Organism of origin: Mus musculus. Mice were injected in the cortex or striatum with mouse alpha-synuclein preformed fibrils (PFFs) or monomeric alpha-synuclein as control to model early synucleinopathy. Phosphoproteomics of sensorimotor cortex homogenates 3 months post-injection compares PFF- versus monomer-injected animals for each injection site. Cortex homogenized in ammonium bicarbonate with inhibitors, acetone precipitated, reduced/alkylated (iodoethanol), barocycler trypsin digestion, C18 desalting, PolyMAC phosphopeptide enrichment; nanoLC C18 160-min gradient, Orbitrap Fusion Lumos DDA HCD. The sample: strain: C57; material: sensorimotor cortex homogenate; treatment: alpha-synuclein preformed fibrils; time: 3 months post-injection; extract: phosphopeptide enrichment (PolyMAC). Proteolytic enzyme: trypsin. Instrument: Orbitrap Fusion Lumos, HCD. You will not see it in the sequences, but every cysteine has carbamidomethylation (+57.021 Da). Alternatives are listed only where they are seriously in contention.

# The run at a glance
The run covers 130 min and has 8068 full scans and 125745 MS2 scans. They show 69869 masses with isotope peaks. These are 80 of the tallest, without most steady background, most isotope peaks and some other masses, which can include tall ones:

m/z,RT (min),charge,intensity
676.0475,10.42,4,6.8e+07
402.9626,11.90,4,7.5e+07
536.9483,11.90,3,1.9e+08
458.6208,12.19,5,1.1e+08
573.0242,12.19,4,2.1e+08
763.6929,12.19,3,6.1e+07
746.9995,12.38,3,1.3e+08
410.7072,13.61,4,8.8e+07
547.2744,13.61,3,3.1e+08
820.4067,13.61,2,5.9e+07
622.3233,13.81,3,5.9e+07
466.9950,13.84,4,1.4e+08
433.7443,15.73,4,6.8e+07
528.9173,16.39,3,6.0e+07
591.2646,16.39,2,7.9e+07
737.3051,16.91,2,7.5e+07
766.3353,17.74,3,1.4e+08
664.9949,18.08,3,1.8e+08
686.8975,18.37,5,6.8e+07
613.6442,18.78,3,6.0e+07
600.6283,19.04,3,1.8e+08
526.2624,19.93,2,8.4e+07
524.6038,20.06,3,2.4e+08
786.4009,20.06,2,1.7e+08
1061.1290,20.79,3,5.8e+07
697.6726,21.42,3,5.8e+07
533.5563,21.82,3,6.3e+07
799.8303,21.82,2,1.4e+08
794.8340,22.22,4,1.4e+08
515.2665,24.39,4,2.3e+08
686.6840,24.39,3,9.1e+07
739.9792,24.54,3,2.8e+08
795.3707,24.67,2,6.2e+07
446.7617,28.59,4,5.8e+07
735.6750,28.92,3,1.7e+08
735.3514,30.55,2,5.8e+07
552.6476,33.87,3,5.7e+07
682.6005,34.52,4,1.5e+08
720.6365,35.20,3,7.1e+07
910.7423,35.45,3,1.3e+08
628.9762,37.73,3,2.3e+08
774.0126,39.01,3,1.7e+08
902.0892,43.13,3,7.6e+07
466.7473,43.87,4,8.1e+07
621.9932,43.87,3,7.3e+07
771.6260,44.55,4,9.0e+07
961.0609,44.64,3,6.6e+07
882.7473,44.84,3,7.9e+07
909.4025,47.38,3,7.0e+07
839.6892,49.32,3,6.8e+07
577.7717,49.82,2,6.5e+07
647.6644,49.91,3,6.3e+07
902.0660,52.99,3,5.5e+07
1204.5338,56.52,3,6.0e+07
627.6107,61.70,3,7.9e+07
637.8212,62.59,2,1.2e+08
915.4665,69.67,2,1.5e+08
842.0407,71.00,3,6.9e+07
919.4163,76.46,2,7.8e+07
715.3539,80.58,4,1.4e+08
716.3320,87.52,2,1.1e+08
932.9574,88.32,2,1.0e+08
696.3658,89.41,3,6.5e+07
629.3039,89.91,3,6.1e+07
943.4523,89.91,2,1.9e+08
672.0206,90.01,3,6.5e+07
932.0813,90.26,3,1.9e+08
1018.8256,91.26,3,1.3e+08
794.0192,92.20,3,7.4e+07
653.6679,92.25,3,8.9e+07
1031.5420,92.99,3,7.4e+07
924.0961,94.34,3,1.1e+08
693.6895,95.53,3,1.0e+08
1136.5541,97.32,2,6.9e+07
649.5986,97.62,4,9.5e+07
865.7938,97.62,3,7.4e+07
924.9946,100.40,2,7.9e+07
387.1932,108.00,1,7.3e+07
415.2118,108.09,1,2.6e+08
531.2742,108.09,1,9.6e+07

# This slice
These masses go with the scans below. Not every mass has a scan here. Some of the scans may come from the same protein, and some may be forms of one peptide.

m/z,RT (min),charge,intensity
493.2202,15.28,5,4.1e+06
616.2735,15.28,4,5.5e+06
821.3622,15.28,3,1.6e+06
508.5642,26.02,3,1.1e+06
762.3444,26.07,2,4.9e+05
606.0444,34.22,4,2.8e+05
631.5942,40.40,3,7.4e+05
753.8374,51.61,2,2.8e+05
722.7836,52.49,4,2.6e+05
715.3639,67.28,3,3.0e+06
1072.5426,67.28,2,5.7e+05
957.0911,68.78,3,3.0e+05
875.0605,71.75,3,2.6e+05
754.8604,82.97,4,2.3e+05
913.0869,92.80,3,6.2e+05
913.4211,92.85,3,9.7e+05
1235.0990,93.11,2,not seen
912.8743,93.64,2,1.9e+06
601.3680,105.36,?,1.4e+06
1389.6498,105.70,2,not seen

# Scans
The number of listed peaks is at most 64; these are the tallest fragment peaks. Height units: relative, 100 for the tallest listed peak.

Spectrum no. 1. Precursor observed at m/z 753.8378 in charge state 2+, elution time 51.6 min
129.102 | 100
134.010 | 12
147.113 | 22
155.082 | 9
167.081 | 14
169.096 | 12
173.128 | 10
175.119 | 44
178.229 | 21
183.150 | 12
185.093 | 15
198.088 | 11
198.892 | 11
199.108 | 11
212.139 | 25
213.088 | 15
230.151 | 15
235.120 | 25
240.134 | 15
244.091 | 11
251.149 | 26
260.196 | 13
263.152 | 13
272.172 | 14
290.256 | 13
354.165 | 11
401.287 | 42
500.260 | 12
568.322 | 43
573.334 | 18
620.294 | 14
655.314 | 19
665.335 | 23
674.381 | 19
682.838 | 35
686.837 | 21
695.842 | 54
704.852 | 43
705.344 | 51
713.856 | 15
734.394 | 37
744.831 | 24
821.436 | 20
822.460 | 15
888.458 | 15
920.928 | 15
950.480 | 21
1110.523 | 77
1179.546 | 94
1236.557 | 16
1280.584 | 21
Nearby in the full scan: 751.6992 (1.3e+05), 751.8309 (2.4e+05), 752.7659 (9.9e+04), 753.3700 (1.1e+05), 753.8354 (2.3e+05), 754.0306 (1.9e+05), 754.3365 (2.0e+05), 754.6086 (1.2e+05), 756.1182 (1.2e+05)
Assignment: KTS(ph)CEFTGDILR
Certainty: 0.99
What each peak is: {"1179.546": "y10-98", "1110.523": "y9", "175.119": "y1", "704.852": "parent-98^2", "401.287": "y3", "212.139": "b2-18", "744.831": "parent-18^2", "1280.584": "y11-98", "950.480": "y8", "674.381": "y6", "573.334": "y5", "230.151": "b2"}

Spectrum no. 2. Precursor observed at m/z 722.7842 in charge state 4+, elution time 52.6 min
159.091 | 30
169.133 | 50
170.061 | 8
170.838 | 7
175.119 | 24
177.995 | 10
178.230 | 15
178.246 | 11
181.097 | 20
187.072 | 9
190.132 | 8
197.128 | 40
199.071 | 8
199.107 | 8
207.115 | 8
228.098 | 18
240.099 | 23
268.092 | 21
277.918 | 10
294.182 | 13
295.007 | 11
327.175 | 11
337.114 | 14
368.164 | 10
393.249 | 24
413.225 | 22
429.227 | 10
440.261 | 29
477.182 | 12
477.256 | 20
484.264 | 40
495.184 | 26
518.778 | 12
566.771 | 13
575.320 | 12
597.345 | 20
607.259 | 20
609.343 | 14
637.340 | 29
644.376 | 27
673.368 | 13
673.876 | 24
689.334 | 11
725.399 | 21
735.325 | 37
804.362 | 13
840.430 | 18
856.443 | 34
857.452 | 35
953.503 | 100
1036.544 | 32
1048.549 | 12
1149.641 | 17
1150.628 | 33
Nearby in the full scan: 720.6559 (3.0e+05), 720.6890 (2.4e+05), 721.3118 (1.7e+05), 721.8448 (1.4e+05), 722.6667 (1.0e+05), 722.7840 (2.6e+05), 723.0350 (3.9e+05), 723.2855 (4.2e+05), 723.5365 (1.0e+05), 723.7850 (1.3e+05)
Assignment: WDS(ph)YENFNQHHEDS(ph)VDGALAHTR
Certainty: 0.60
Other candidates: WDS(ph)Y(ph)ENFNQHHEDSVDGALAHTR - 0.15; WDSY(ph)ENFNQHHEDS(ph)VDGALAHTR - 0.10
What each peak is, taking the likeliest candidate: {"484.264": "y4", "159.091": "imm W", "175.119": "y1", "413.225": "y3", "725.399": "y7", "597.345": "y5", "840.430": "y8", "207.115": "y3^2"}

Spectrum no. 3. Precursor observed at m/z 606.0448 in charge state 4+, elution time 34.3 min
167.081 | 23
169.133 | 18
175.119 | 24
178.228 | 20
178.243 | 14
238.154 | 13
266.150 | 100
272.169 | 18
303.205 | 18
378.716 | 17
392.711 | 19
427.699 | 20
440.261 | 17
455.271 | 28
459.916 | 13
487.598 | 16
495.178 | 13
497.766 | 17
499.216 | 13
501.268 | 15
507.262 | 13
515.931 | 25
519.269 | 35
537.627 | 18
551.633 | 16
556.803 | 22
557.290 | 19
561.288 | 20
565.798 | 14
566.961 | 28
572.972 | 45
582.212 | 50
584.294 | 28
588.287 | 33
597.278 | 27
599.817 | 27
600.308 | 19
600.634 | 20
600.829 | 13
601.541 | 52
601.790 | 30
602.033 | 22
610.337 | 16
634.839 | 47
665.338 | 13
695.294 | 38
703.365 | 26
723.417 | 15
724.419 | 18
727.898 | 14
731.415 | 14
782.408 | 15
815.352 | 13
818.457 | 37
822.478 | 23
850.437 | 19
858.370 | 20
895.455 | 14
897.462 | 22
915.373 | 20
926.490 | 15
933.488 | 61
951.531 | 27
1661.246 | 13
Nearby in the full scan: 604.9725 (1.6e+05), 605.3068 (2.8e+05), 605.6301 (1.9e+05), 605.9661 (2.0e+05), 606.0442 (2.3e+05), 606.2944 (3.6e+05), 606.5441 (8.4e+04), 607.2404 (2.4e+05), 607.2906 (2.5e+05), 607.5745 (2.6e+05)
Assignment: EGNVRVSRELAGHTGYLSCCR
Certainty: 0.90
What each peak is: {"601.541": "parent-18^4", "582.212": "y4", "634.839": "b12^2", "695.294": "y5", "601.790": "parent-17^4", "703.365": "b13^2", "175.119": "y1", "915.373": "y7", "858.370": "y6", "782.408": "b15^2", "495.178": "y3"}

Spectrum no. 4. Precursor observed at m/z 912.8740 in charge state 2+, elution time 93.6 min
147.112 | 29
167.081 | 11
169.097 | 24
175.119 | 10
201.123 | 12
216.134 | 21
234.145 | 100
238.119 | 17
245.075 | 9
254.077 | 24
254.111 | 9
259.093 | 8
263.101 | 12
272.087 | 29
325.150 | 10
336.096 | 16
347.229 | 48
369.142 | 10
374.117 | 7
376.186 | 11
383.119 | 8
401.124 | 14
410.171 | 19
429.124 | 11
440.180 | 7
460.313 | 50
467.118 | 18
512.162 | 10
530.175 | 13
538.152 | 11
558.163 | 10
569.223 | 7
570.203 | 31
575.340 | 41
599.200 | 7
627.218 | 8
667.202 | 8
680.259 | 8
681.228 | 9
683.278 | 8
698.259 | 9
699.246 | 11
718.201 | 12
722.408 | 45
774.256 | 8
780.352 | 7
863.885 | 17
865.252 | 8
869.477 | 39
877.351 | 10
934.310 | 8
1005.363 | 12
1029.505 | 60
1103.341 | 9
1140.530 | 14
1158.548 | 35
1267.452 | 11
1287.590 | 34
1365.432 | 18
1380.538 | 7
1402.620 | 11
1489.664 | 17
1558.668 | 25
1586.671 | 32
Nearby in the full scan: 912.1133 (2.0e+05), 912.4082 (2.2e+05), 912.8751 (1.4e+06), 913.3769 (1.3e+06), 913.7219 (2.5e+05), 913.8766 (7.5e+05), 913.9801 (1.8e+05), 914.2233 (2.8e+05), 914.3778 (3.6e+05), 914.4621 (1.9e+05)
Assignment: APS(ph)SDEECFFDLLSK
Certainty: 0.98
What each peak is: {"234.145": "y2", "1029.505": "y8", "460.313": "y4", "347.229": "y3", "722.408": "y6", "575.340": "y5", "869.477": "y7", "1158.548": "y9", "1287.590": "y10", "570.203": "internal CFFD", "147.112": "y1", "1558.668": "y13-98", "169.097": "b2", "216.134": "y2-18", "410.171": "internal FFD", "467.118": "internal PS(ph)SD", "1365.432": "b11", "238.119": "b3-98", "1489.664": "y12", "863.885": "parent-98^2", "336.096": "b3", "1140.530": "y9-18", "263.101": "internal FD", "201.123": "internal LS", "1005.363": "b9-98", "538.152": "b5", "1402.620": "y11", "1267.452": "b11-98", "376.186": "internal FDL", "877.351": "y14^2", "325.150": "b4-98", "245.075": "internal DE", "698.259": "b7-98", "1103.341": "b9", "667.202": "b6", "259.093": "internal EE", "374.117": "internal DEE", "1380.538": "b12-98", "440.180": "b5-98", "569.223": "b6-98"}

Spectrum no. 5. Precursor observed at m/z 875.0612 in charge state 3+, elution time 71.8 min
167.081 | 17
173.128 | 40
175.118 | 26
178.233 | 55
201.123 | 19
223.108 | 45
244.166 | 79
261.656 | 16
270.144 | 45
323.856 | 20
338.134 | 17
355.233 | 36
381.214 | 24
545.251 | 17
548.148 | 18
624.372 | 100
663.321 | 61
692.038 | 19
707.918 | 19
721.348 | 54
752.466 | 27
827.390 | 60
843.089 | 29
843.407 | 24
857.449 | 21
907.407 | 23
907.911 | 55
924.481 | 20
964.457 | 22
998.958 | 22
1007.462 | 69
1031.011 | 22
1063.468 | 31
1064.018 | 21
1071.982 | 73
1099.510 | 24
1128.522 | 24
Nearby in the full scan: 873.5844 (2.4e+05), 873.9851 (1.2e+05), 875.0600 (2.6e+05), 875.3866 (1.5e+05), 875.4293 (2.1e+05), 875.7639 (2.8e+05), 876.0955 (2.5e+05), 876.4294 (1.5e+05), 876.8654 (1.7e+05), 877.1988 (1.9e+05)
Assignment: SLS(ph)IESLCPDEGRHLADWQSSR
Certainty: 0.70
Other candidates: S(ph)LSIESLCPDEGRHLADWQSSR - 0.20
What each peak is, taking the likeliest candidate: {"1071.982": "y18^2", "1007.462": "y17^2", "663.321": "y5", "827.390": "y14^2", "721.348": "y12^2", "270.144": "b3-98", "173.128": "a2", "1063.468": "y18-17^2", "175.118": "y1", "1128.522": "y19^2", "907.407": "y15^2", "201.123": "b2"}

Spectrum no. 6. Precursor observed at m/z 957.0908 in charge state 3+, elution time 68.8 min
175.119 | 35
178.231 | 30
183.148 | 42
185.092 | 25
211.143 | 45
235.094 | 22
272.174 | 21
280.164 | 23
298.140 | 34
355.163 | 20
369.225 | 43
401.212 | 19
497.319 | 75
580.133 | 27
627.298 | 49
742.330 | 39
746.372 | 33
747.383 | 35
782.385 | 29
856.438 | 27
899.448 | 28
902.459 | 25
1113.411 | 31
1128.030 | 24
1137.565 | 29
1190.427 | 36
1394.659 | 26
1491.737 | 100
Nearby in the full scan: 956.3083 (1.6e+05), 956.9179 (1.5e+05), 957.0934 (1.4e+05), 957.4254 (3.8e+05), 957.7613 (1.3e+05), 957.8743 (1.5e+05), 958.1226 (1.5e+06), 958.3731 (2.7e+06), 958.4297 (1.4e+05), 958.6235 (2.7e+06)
Assignment: QGS(ph)DEWGGPAELAPGEAGPGWQDKPPR
Certainty: 0.90
What each peak is: {"1491.737": "y14", "497.319": "y4", "369.225": "y3", "175.119": "y1", "298.140": "internal PAE", "746.372": "y14^2", "580.133": "b5-17", "272.174": "y2", "355.163": "internal GPAE"}

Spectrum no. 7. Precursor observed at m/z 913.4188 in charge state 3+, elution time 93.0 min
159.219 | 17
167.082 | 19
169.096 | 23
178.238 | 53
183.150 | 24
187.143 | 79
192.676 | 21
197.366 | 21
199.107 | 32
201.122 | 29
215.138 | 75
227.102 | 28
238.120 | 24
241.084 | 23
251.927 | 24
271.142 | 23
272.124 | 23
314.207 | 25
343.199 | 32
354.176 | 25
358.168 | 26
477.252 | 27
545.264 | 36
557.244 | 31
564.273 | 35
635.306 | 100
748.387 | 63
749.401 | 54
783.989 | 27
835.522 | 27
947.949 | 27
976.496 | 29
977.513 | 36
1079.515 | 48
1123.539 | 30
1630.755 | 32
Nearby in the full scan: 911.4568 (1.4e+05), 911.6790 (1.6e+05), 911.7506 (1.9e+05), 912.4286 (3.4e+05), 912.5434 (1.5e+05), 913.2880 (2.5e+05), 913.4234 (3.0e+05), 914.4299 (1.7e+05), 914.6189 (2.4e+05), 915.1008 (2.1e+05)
Assignment: AAQSSVTAS(ph)PQTEEFFDLIASSQSR picked at isotope +1
Certainty: 0.55
Other candidates: AAQSS(ph)VTASPQTEEFFDLIASSQSR picked at isotope +1 - 0.10; AAQSSVT(ph)ASPQTEEFFDLIASSQSR picked at isotope +1 - 0.10; AAQSSVTASPQT(ph)EEFFDLIASSQSR picked at isotope +1 - 0.05
What each peak is, taking the likeliest candidate: {"635.306": "y6", "748.387": "y7", "564.273": "y5", "976.496": "y9", "358.168": "b4", "271.142": "b3"}

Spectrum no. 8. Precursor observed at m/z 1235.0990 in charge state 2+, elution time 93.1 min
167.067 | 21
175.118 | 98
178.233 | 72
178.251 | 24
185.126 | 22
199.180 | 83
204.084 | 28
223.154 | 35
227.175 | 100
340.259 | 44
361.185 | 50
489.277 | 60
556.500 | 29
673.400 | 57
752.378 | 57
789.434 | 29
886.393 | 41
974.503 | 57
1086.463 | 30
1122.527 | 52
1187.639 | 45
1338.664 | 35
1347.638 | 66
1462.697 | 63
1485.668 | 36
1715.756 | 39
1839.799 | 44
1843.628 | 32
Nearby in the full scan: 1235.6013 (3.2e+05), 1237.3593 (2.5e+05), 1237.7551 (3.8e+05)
Assignment: LLLAGYDDFNCNVWDALKADR
Certainty: 0.90
What each peak is: {"227.175": "b2", "175.118": "y1", "199.180": "a2", "1347.638": "y11", "489.277": "y4", "673.400": "y6", "974.503": "y8", "1122.527": "b10", "361.185": "y3", "340.259": "b3", "185.126": "internal LA"}

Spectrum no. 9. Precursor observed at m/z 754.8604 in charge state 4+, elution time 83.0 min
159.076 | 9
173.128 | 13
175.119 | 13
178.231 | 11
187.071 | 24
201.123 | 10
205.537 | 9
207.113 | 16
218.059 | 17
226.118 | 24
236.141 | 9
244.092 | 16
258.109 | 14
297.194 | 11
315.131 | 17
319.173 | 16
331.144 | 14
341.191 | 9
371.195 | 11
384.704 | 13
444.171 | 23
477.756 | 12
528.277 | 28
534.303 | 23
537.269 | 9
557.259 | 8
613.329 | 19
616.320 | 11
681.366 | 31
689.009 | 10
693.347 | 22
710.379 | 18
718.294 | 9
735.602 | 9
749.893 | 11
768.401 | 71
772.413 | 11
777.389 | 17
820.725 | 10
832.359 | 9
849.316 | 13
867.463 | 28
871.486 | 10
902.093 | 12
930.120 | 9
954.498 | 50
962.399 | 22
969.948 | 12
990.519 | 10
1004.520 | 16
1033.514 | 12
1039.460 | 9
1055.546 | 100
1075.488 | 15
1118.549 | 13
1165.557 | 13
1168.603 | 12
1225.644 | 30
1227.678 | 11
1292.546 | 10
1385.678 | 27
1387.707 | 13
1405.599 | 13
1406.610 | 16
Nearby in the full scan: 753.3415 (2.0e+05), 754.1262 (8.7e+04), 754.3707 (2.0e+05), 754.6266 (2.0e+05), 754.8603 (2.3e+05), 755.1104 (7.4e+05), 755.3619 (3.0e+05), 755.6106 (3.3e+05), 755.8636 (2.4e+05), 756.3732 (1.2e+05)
Assignment: ADQELMTYSHDNIICGITSVSFSKSGR
Certainty: 0.99
What each peak is: {"1055.546": "y10", "768.401": "y7", "954.498": "y9", "681.366": "y6", "1225.644": "y12", "528.277": "y10^2", "867.463": "y8", "1385.678": "y13", "187.071": "b2", "444.171": "b4", "534.303": "y5", "693.347": "y13^2", "613.329": "y12^2", "315.131": "b3", "218.059": "internal CG", "319.173": "y3", "244.092": "internal DQ", "1075.488": "b19^2", "258.109": "internal QE", "331.144": "internal ICG", "384.704": "y7^2", "175.119": "y1", "477.756": "y9^2", "371.195": "internal QEL", "749.893": "y14^2", "820.725": "y22^3", "689.009": "y19^3", "1039.460": "b9", "341.191": "y6^2", "159.076": "a2", "557.259": "b5"}

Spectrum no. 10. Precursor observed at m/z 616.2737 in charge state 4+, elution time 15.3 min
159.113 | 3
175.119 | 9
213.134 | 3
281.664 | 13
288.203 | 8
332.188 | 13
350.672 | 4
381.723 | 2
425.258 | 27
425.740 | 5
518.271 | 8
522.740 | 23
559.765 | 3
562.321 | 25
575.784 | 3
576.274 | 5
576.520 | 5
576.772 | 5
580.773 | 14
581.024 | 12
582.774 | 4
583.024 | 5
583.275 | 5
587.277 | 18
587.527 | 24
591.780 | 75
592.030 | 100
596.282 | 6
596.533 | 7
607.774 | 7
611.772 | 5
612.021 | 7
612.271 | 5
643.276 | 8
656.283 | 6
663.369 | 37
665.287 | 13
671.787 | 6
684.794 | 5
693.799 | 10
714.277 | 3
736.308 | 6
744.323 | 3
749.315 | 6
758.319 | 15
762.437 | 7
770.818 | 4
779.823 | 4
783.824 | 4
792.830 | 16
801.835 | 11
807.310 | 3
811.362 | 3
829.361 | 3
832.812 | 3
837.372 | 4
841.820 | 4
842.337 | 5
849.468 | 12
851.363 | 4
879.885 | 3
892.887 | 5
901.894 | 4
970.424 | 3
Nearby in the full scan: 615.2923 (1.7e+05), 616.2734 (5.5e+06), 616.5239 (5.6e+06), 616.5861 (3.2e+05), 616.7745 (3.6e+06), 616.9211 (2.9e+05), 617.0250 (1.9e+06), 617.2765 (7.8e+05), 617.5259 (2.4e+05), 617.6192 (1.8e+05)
Assignment: ERREEQTDTS(ph)DGESVTHHIR
Certainty: 0.55
Other candidates: ERREEQTDT(ph)SDGESVTHHIR - 0.40
What each peak is, taking the likeliest candidate: {"592.030": "parent-98^4+i", "591.780": "parent-98^4", "663.369": "y5", "425.258": "y3", "562.321": "y4", "522.740": "b8^2", "758.319": "b13-98^2", "665.287": "b11-98^2", "281.664": "y4^2", "332.188": "y5^2", "849.468": "y7", "801.835": "b14-98^2", "693.799": "b12-98^2", "175.119": "y1", "518.271": "y9^2", "288.203": "y2", "762.437": "y6", "612.021": "parent-17^4", "607.774": "b10-98^2", "612.271": "parent-17^4+i", "611.772": "parent-18^4", "901.894": "b16-98^2", "841.820": "b14-18^2", "851.363": "b15-98^2", "350.672": "b5^2", "213.134": "y3^2", "807.310": "b13^2", "714.277": "b11^2", "970.424": "b17-98^2", "575.784": "y10^2", "381.723": "y6^2"}

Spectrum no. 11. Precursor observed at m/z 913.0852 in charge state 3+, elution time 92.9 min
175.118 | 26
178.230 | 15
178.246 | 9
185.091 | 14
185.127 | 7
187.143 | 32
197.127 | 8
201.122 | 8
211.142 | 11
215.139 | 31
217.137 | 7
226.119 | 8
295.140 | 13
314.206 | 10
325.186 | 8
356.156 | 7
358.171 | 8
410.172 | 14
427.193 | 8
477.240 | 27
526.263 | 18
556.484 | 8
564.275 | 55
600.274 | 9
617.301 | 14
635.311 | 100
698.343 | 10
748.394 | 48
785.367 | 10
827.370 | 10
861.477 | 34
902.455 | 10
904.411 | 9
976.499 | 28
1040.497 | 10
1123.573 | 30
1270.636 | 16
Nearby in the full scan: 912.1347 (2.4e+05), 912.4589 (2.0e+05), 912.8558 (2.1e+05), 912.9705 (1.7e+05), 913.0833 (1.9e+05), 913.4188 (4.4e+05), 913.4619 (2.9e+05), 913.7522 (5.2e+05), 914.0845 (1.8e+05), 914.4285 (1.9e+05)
Assignment: AAQSSVTAS(ph)PQTEEFFDLIASSQSR
Certainty: 0.55
Other candidates: AAQSS(ph)VTASPQTEEFFDLIASSQSR - 0.20; AAQSSVTASPQT(ph)EEFFDLIASSQSR - 0.05; AAQSSVT(ph)ASPQTEEFFDLIASSQSR - 0.05
What each peak is, taking the likeliest candidate: {"635.311": "y6", "564.275": "y5", "748.394": "y7", "861.477": "y8", "1123.573": "y10", "976.499": "y9", "477.240": "y4", "175.118": "y1", "526.263": "b6-18", "1270.636": "y11", "617.301": "y6-18", "410.172": "internal FFD", "698.343": "b8-18", "785.367": "b9-98", "358.171": "b4", "201.122": "internal VT", "427.193": "b5-18", "226.119": "internal PQ", "185.127": "internal IA"}

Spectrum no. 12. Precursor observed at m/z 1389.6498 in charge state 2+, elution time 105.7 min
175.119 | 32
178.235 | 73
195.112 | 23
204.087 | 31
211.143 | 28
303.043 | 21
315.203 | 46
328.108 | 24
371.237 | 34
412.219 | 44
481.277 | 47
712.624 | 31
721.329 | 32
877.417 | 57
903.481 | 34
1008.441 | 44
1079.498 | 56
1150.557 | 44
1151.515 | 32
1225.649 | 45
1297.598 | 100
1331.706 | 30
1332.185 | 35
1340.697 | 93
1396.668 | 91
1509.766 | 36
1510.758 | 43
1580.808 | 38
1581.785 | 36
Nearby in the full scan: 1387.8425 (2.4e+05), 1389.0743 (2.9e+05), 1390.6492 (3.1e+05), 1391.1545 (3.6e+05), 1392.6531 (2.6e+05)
Assignment: DVVDYSEENFAIVFAAMGVNMETAR
Certainty: 0.90
What each peak is: {"1297.598": "y12", "1396.668": "y13", "877.417": "y8", "1079.498": "y10", "1510.758": "y14+i", "1580.808": "y15", "1509.766": "y14", "721.329": "y6", "175.119": "y1"}

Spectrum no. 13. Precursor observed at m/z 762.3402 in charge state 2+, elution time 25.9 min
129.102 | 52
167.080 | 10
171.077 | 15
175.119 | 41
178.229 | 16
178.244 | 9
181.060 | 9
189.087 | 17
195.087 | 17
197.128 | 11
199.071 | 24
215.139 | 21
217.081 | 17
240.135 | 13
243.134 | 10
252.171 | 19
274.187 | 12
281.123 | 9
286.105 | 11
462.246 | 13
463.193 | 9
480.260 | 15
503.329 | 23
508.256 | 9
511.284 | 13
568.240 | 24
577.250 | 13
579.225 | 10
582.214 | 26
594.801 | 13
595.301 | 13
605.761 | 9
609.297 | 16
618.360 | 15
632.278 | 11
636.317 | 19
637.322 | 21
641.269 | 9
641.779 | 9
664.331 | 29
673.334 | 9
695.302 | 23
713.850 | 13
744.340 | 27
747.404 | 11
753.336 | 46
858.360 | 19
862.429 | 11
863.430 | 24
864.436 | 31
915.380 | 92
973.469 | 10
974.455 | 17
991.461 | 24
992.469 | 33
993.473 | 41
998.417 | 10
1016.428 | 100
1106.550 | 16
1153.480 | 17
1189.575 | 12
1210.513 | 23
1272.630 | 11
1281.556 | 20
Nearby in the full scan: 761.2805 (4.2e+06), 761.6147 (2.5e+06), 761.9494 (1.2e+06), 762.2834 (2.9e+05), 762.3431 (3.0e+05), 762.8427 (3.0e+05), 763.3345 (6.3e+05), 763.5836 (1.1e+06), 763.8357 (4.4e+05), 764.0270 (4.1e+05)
Compared with scan 3, this peptide measures about 897.48 Da lighter. Shared peaks include scan 3's y1, y4, y5, y6 and y7.
Assignment: ELAGHTGYLSCCR
Certainty: 0.99
What each peak is: {"1016.428": "y8", "915.380": "y7", "753.336": "parent-18^2", "175.119": "y1", "582.214": "y4", "568.240": "y9-18^2", "695.302": "y5", "1210.513": "y10", "215.139": "a2", "1281.556": "y11", "858.360": "y6", "195.087": "internal GH", "1153.480": "y9", "609.297": "b6", "480.260": "a5", "577.250": "y9^2", "632.278": "y11-18^2", "243.134": "b2", "998.417": "y8-18", "605.761": "y10^2", "641.269": "y11^2", "508.256": "b5"}

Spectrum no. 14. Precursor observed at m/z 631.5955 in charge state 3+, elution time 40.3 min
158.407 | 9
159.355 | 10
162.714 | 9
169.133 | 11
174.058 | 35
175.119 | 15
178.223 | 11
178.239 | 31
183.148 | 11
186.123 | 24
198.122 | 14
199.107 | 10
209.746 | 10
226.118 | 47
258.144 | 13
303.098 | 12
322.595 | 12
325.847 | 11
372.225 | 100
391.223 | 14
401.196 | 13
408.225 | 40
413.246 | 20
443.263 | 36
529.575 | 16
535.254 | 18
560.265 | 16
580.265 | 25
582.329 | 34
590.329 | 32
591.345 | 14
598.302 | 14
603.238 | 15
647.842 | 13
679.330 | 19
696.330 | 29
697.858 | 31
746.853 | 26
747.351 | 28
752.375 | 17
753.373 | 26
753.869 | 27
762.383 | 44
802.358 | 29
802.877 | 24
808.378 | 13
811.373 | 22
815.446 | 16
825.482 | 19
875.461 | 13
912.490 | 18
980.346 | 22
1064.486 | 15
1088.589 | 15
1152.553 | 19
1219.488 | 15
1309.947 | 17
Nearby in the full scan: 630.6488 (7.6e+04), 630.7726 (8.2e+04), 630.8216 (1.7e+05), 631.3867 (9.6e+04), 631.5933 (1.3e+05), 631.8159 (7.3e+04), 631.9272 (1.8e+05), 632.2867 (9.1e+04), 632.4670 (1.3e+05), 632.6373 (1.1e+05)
Assignment: unidentified

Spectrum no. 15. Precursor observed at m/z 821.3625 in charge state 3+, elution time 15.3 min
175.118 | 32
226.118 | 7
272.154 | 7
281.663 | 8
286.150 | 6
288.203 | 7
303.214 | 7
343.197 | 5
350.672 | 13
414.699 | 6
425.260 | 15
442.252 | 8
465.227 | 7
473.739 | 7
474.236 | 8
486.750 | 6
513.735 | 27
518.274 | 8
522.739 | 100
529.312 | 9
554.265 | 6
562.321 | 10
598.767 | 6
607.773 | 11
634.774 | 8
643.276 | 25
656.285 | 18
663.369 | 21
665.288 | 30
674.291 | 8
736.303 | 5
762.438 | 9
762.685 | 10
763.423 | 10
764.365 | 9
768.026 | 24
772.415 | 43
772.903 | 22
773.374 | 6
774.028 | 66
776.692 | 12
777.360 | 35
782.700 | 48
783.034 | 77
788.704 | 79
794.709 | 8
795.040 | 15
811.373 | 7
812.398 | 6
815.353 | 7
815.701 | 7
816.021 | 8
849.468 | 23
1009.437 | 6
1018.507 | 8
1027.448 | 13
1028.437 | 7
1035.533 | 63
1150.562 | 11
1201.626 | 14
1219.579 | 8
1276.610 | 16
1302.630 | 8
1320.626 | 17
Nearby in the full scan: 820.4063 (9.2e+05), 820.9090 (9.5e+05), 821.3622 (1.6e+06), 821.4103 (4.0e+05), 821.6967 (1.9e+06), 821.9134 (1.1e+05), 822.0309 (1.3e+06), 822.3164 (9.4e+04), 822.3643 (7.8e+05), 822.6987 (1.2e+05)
Assignment: ERREEQTDTS(ph)DGESVTHHIR
Certainty: 0.85
Other candidates: ERREEQTDT(ph)SDGESVTHHIR - 0.10
What each peak is, taking the likeliest candidate: {"522.739": "b8^2", "788.704": "parent-98^3", "1035.533": "y9", "175.118": "y1", "665.288": "b11-98^2", "513.735": "b8-18^2", "849.468": "y7", "663.369": "y5", "1320.626": "y12-98", "425.260": "y3", "350.672": "b5^2", "1027.448": "b8-17", "1150.562": "y10", "607.773": "b10-98^2", "562.321": "y4", "762.438": "y6", "1219.579": "y11-98", "1018.507": "y9-17", "442.252": "b3", "281.663": "y4^2", "518.274": "y9^2", "465.227": "b7^2", "815.353": "parent-18^3", "811.373": "b6-17", "288.203": "y2", "554.265": "b4-17", "286.150": "b2", "414.699": "b6^2"}

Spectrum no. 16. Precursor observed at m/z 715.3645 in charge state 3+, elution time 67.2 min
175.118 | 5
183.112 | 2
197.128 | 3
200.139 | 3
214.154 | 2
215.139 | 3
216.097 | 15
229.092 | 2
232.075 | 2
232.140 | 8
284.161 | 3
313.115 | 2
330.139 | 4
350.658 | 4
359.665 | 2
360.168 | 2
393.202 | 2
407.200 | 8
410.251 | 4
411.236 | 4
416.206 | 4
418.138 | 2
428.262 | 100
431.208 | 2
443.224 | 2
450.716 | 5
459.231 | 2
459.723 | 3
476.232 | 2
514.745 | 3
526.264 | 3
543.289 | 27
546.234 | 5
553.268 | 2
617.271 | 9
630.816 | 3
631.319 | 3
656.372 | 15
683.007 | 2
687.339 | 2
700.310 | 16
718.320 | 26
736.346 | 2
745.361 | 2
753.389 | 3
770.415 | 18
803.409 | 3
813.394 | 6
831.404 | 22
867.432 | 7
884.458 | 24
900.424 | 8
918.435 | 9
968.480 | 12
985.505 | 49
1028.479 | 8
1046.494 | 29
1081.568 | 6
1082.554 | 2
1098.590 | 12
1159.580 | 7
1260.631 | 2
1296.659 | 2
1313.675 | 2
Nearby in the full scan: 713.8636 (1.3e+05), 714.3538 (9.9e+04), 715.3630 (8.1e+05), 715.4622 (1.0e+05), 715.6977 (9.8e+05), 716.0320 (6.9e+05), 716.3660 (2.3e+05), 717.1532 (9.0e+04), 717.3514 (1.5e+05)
Assignment: KACADATLSQITNNIDPVGR
Certainty: 0.99
What each peak is: {"428.262": "y4", "985.505": "y9", "1046.494": "b10", "543.289": "y5", "718.320": "b7", "884.458": "y8", "831.404": "b8", "770.415": "y7", "700.310": "b7-18", "216.097": "internal SQ", "656.372": "y6", "1098.590": "y10", "968.480": "y9-17", "617.271": "b6", "918.435": "b9", "900.424": "b9-18", "407.200": "b8-18^2", "232.140": "y2", "1028.479": "b10-18", "1159.580": "b11", "867.432": "y8-17", "1081.568": "y10-17", "813.394": "b8-18", "546.234": "b5", "450.716": "b9-18^2", "175.118": "y1", "350.658": "b7-18^2", "411.236": "y4-17", "416.206": "b8^2", "410.251": "y4-18", "330.139": "internal TNN", "215.139": "internal TL", "459.723": "b9^2", "803.409": "a8", "631.319": "b12^2+i", "630.816": "b12^2", "200.139": "b2", "526.264": "y5-17", "514.745": "b10-18^2", "197.128": "internal PV", "753.389": "y7-17", "736.346": "b14-17^2", "1260.631": "b12", "443.224": "internal ITNN", "360.168": "b3", "229.092": "internal NN", "1313.675": "y12", "232.075": "internal AC", "431.208": "b4", "359.665": "b7^2", "1296.659": "y12-17", "183.112": "b2-17", "418.138": "internal ACAD"}

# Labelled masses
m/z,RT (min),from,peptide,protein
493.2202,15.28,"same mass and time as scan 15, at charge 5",ERREEQTDTS(ph)DGESVTHHIR (site uncertain),Gnl1
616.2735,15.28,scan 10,ERREEQTDTS(ph)DGESVTHHIR (site uncertain),Gnl1
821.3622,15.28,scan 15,ERREEQTDTS(ph)DGESVTHHIR (site uncertain),Gnl1
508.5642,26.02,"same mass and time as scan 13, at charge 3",ELAGHTGYLSCCR,Gnb1
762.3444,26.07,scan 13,ELAGHTGYLSCCR,Gnb1
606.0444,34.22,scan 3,EGNVRVSRELAGHTGYLSCCR,Gnb1
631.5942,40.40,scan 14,unknown,-
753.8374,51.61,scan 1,KTS(ph)CEFTGDILR,Atp6v1b2
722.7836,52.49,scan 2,WDS(ph)YENFNQHHEDS(ph)VDGALAHTR (site uncertain),Tns2
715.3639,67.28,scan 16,KACADATLSQITNNIDPVGR,Gnb1
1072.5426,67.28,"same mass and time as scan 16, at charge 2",KACADATLSQITNNIDPVGR,Gnb1
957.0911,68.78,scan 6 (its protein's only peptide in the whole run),QGS(ph)DEWGGPAELAPGEAGPGWQDKPPR,Samd4b (rests on one peptide)
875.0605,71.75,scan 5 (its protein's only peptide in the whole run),SLS(ph)IESLCPDEGRHLADWQSSR (site uncertain),Stard8 (rests on one peptide)
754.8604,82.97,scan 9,ADQELMTYSHDNIICGITSVSFSKSGR,Gnb1
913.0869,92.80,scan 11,AAQSSVTAS(ph)PQTEEFFDLIASSQSR (site uncertain),Gpsm1
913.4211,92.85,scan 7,AAQSSVTAS(ph)PQTEEFFDLIASSQSR picked at isotope +1 (site uncertain),Gpsm1
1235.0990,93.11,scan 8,LLLAGYDDFNCNVWDALKADR,Gnb1
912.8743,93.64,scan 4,APS(ph)SDEECFFDLLSK,Gpsm1
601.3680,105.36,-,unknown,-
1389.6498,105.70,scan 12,DVVDYSEENFAIVFAAMGVNMETAR,Atp6v1b2

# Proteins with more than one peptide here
- Scans 1 and 12: 2 peptides of V-type proton ATPase subunit B, brain isoform (Atp6v1b2, P62814). These scans cover residues 109-120 and 218-242 of its 511 residues.
- Scans 3, 8, 9, 13 and 16: 5 peptides of Guanine nucleotide-binding protein G(I)/G(S)/G(T) subunit beta-1 (Gnb1, P62874). These scans cover residues 23-42, 130-150 and 257-304 of its 340 residues.
- Scans 4, 7 and 11: 2 peptides of G-protein-signaling modulator 1 (Gpsm1, Q6IR34). These scans cover residues 488-502 and 535-559 of its 673 residues.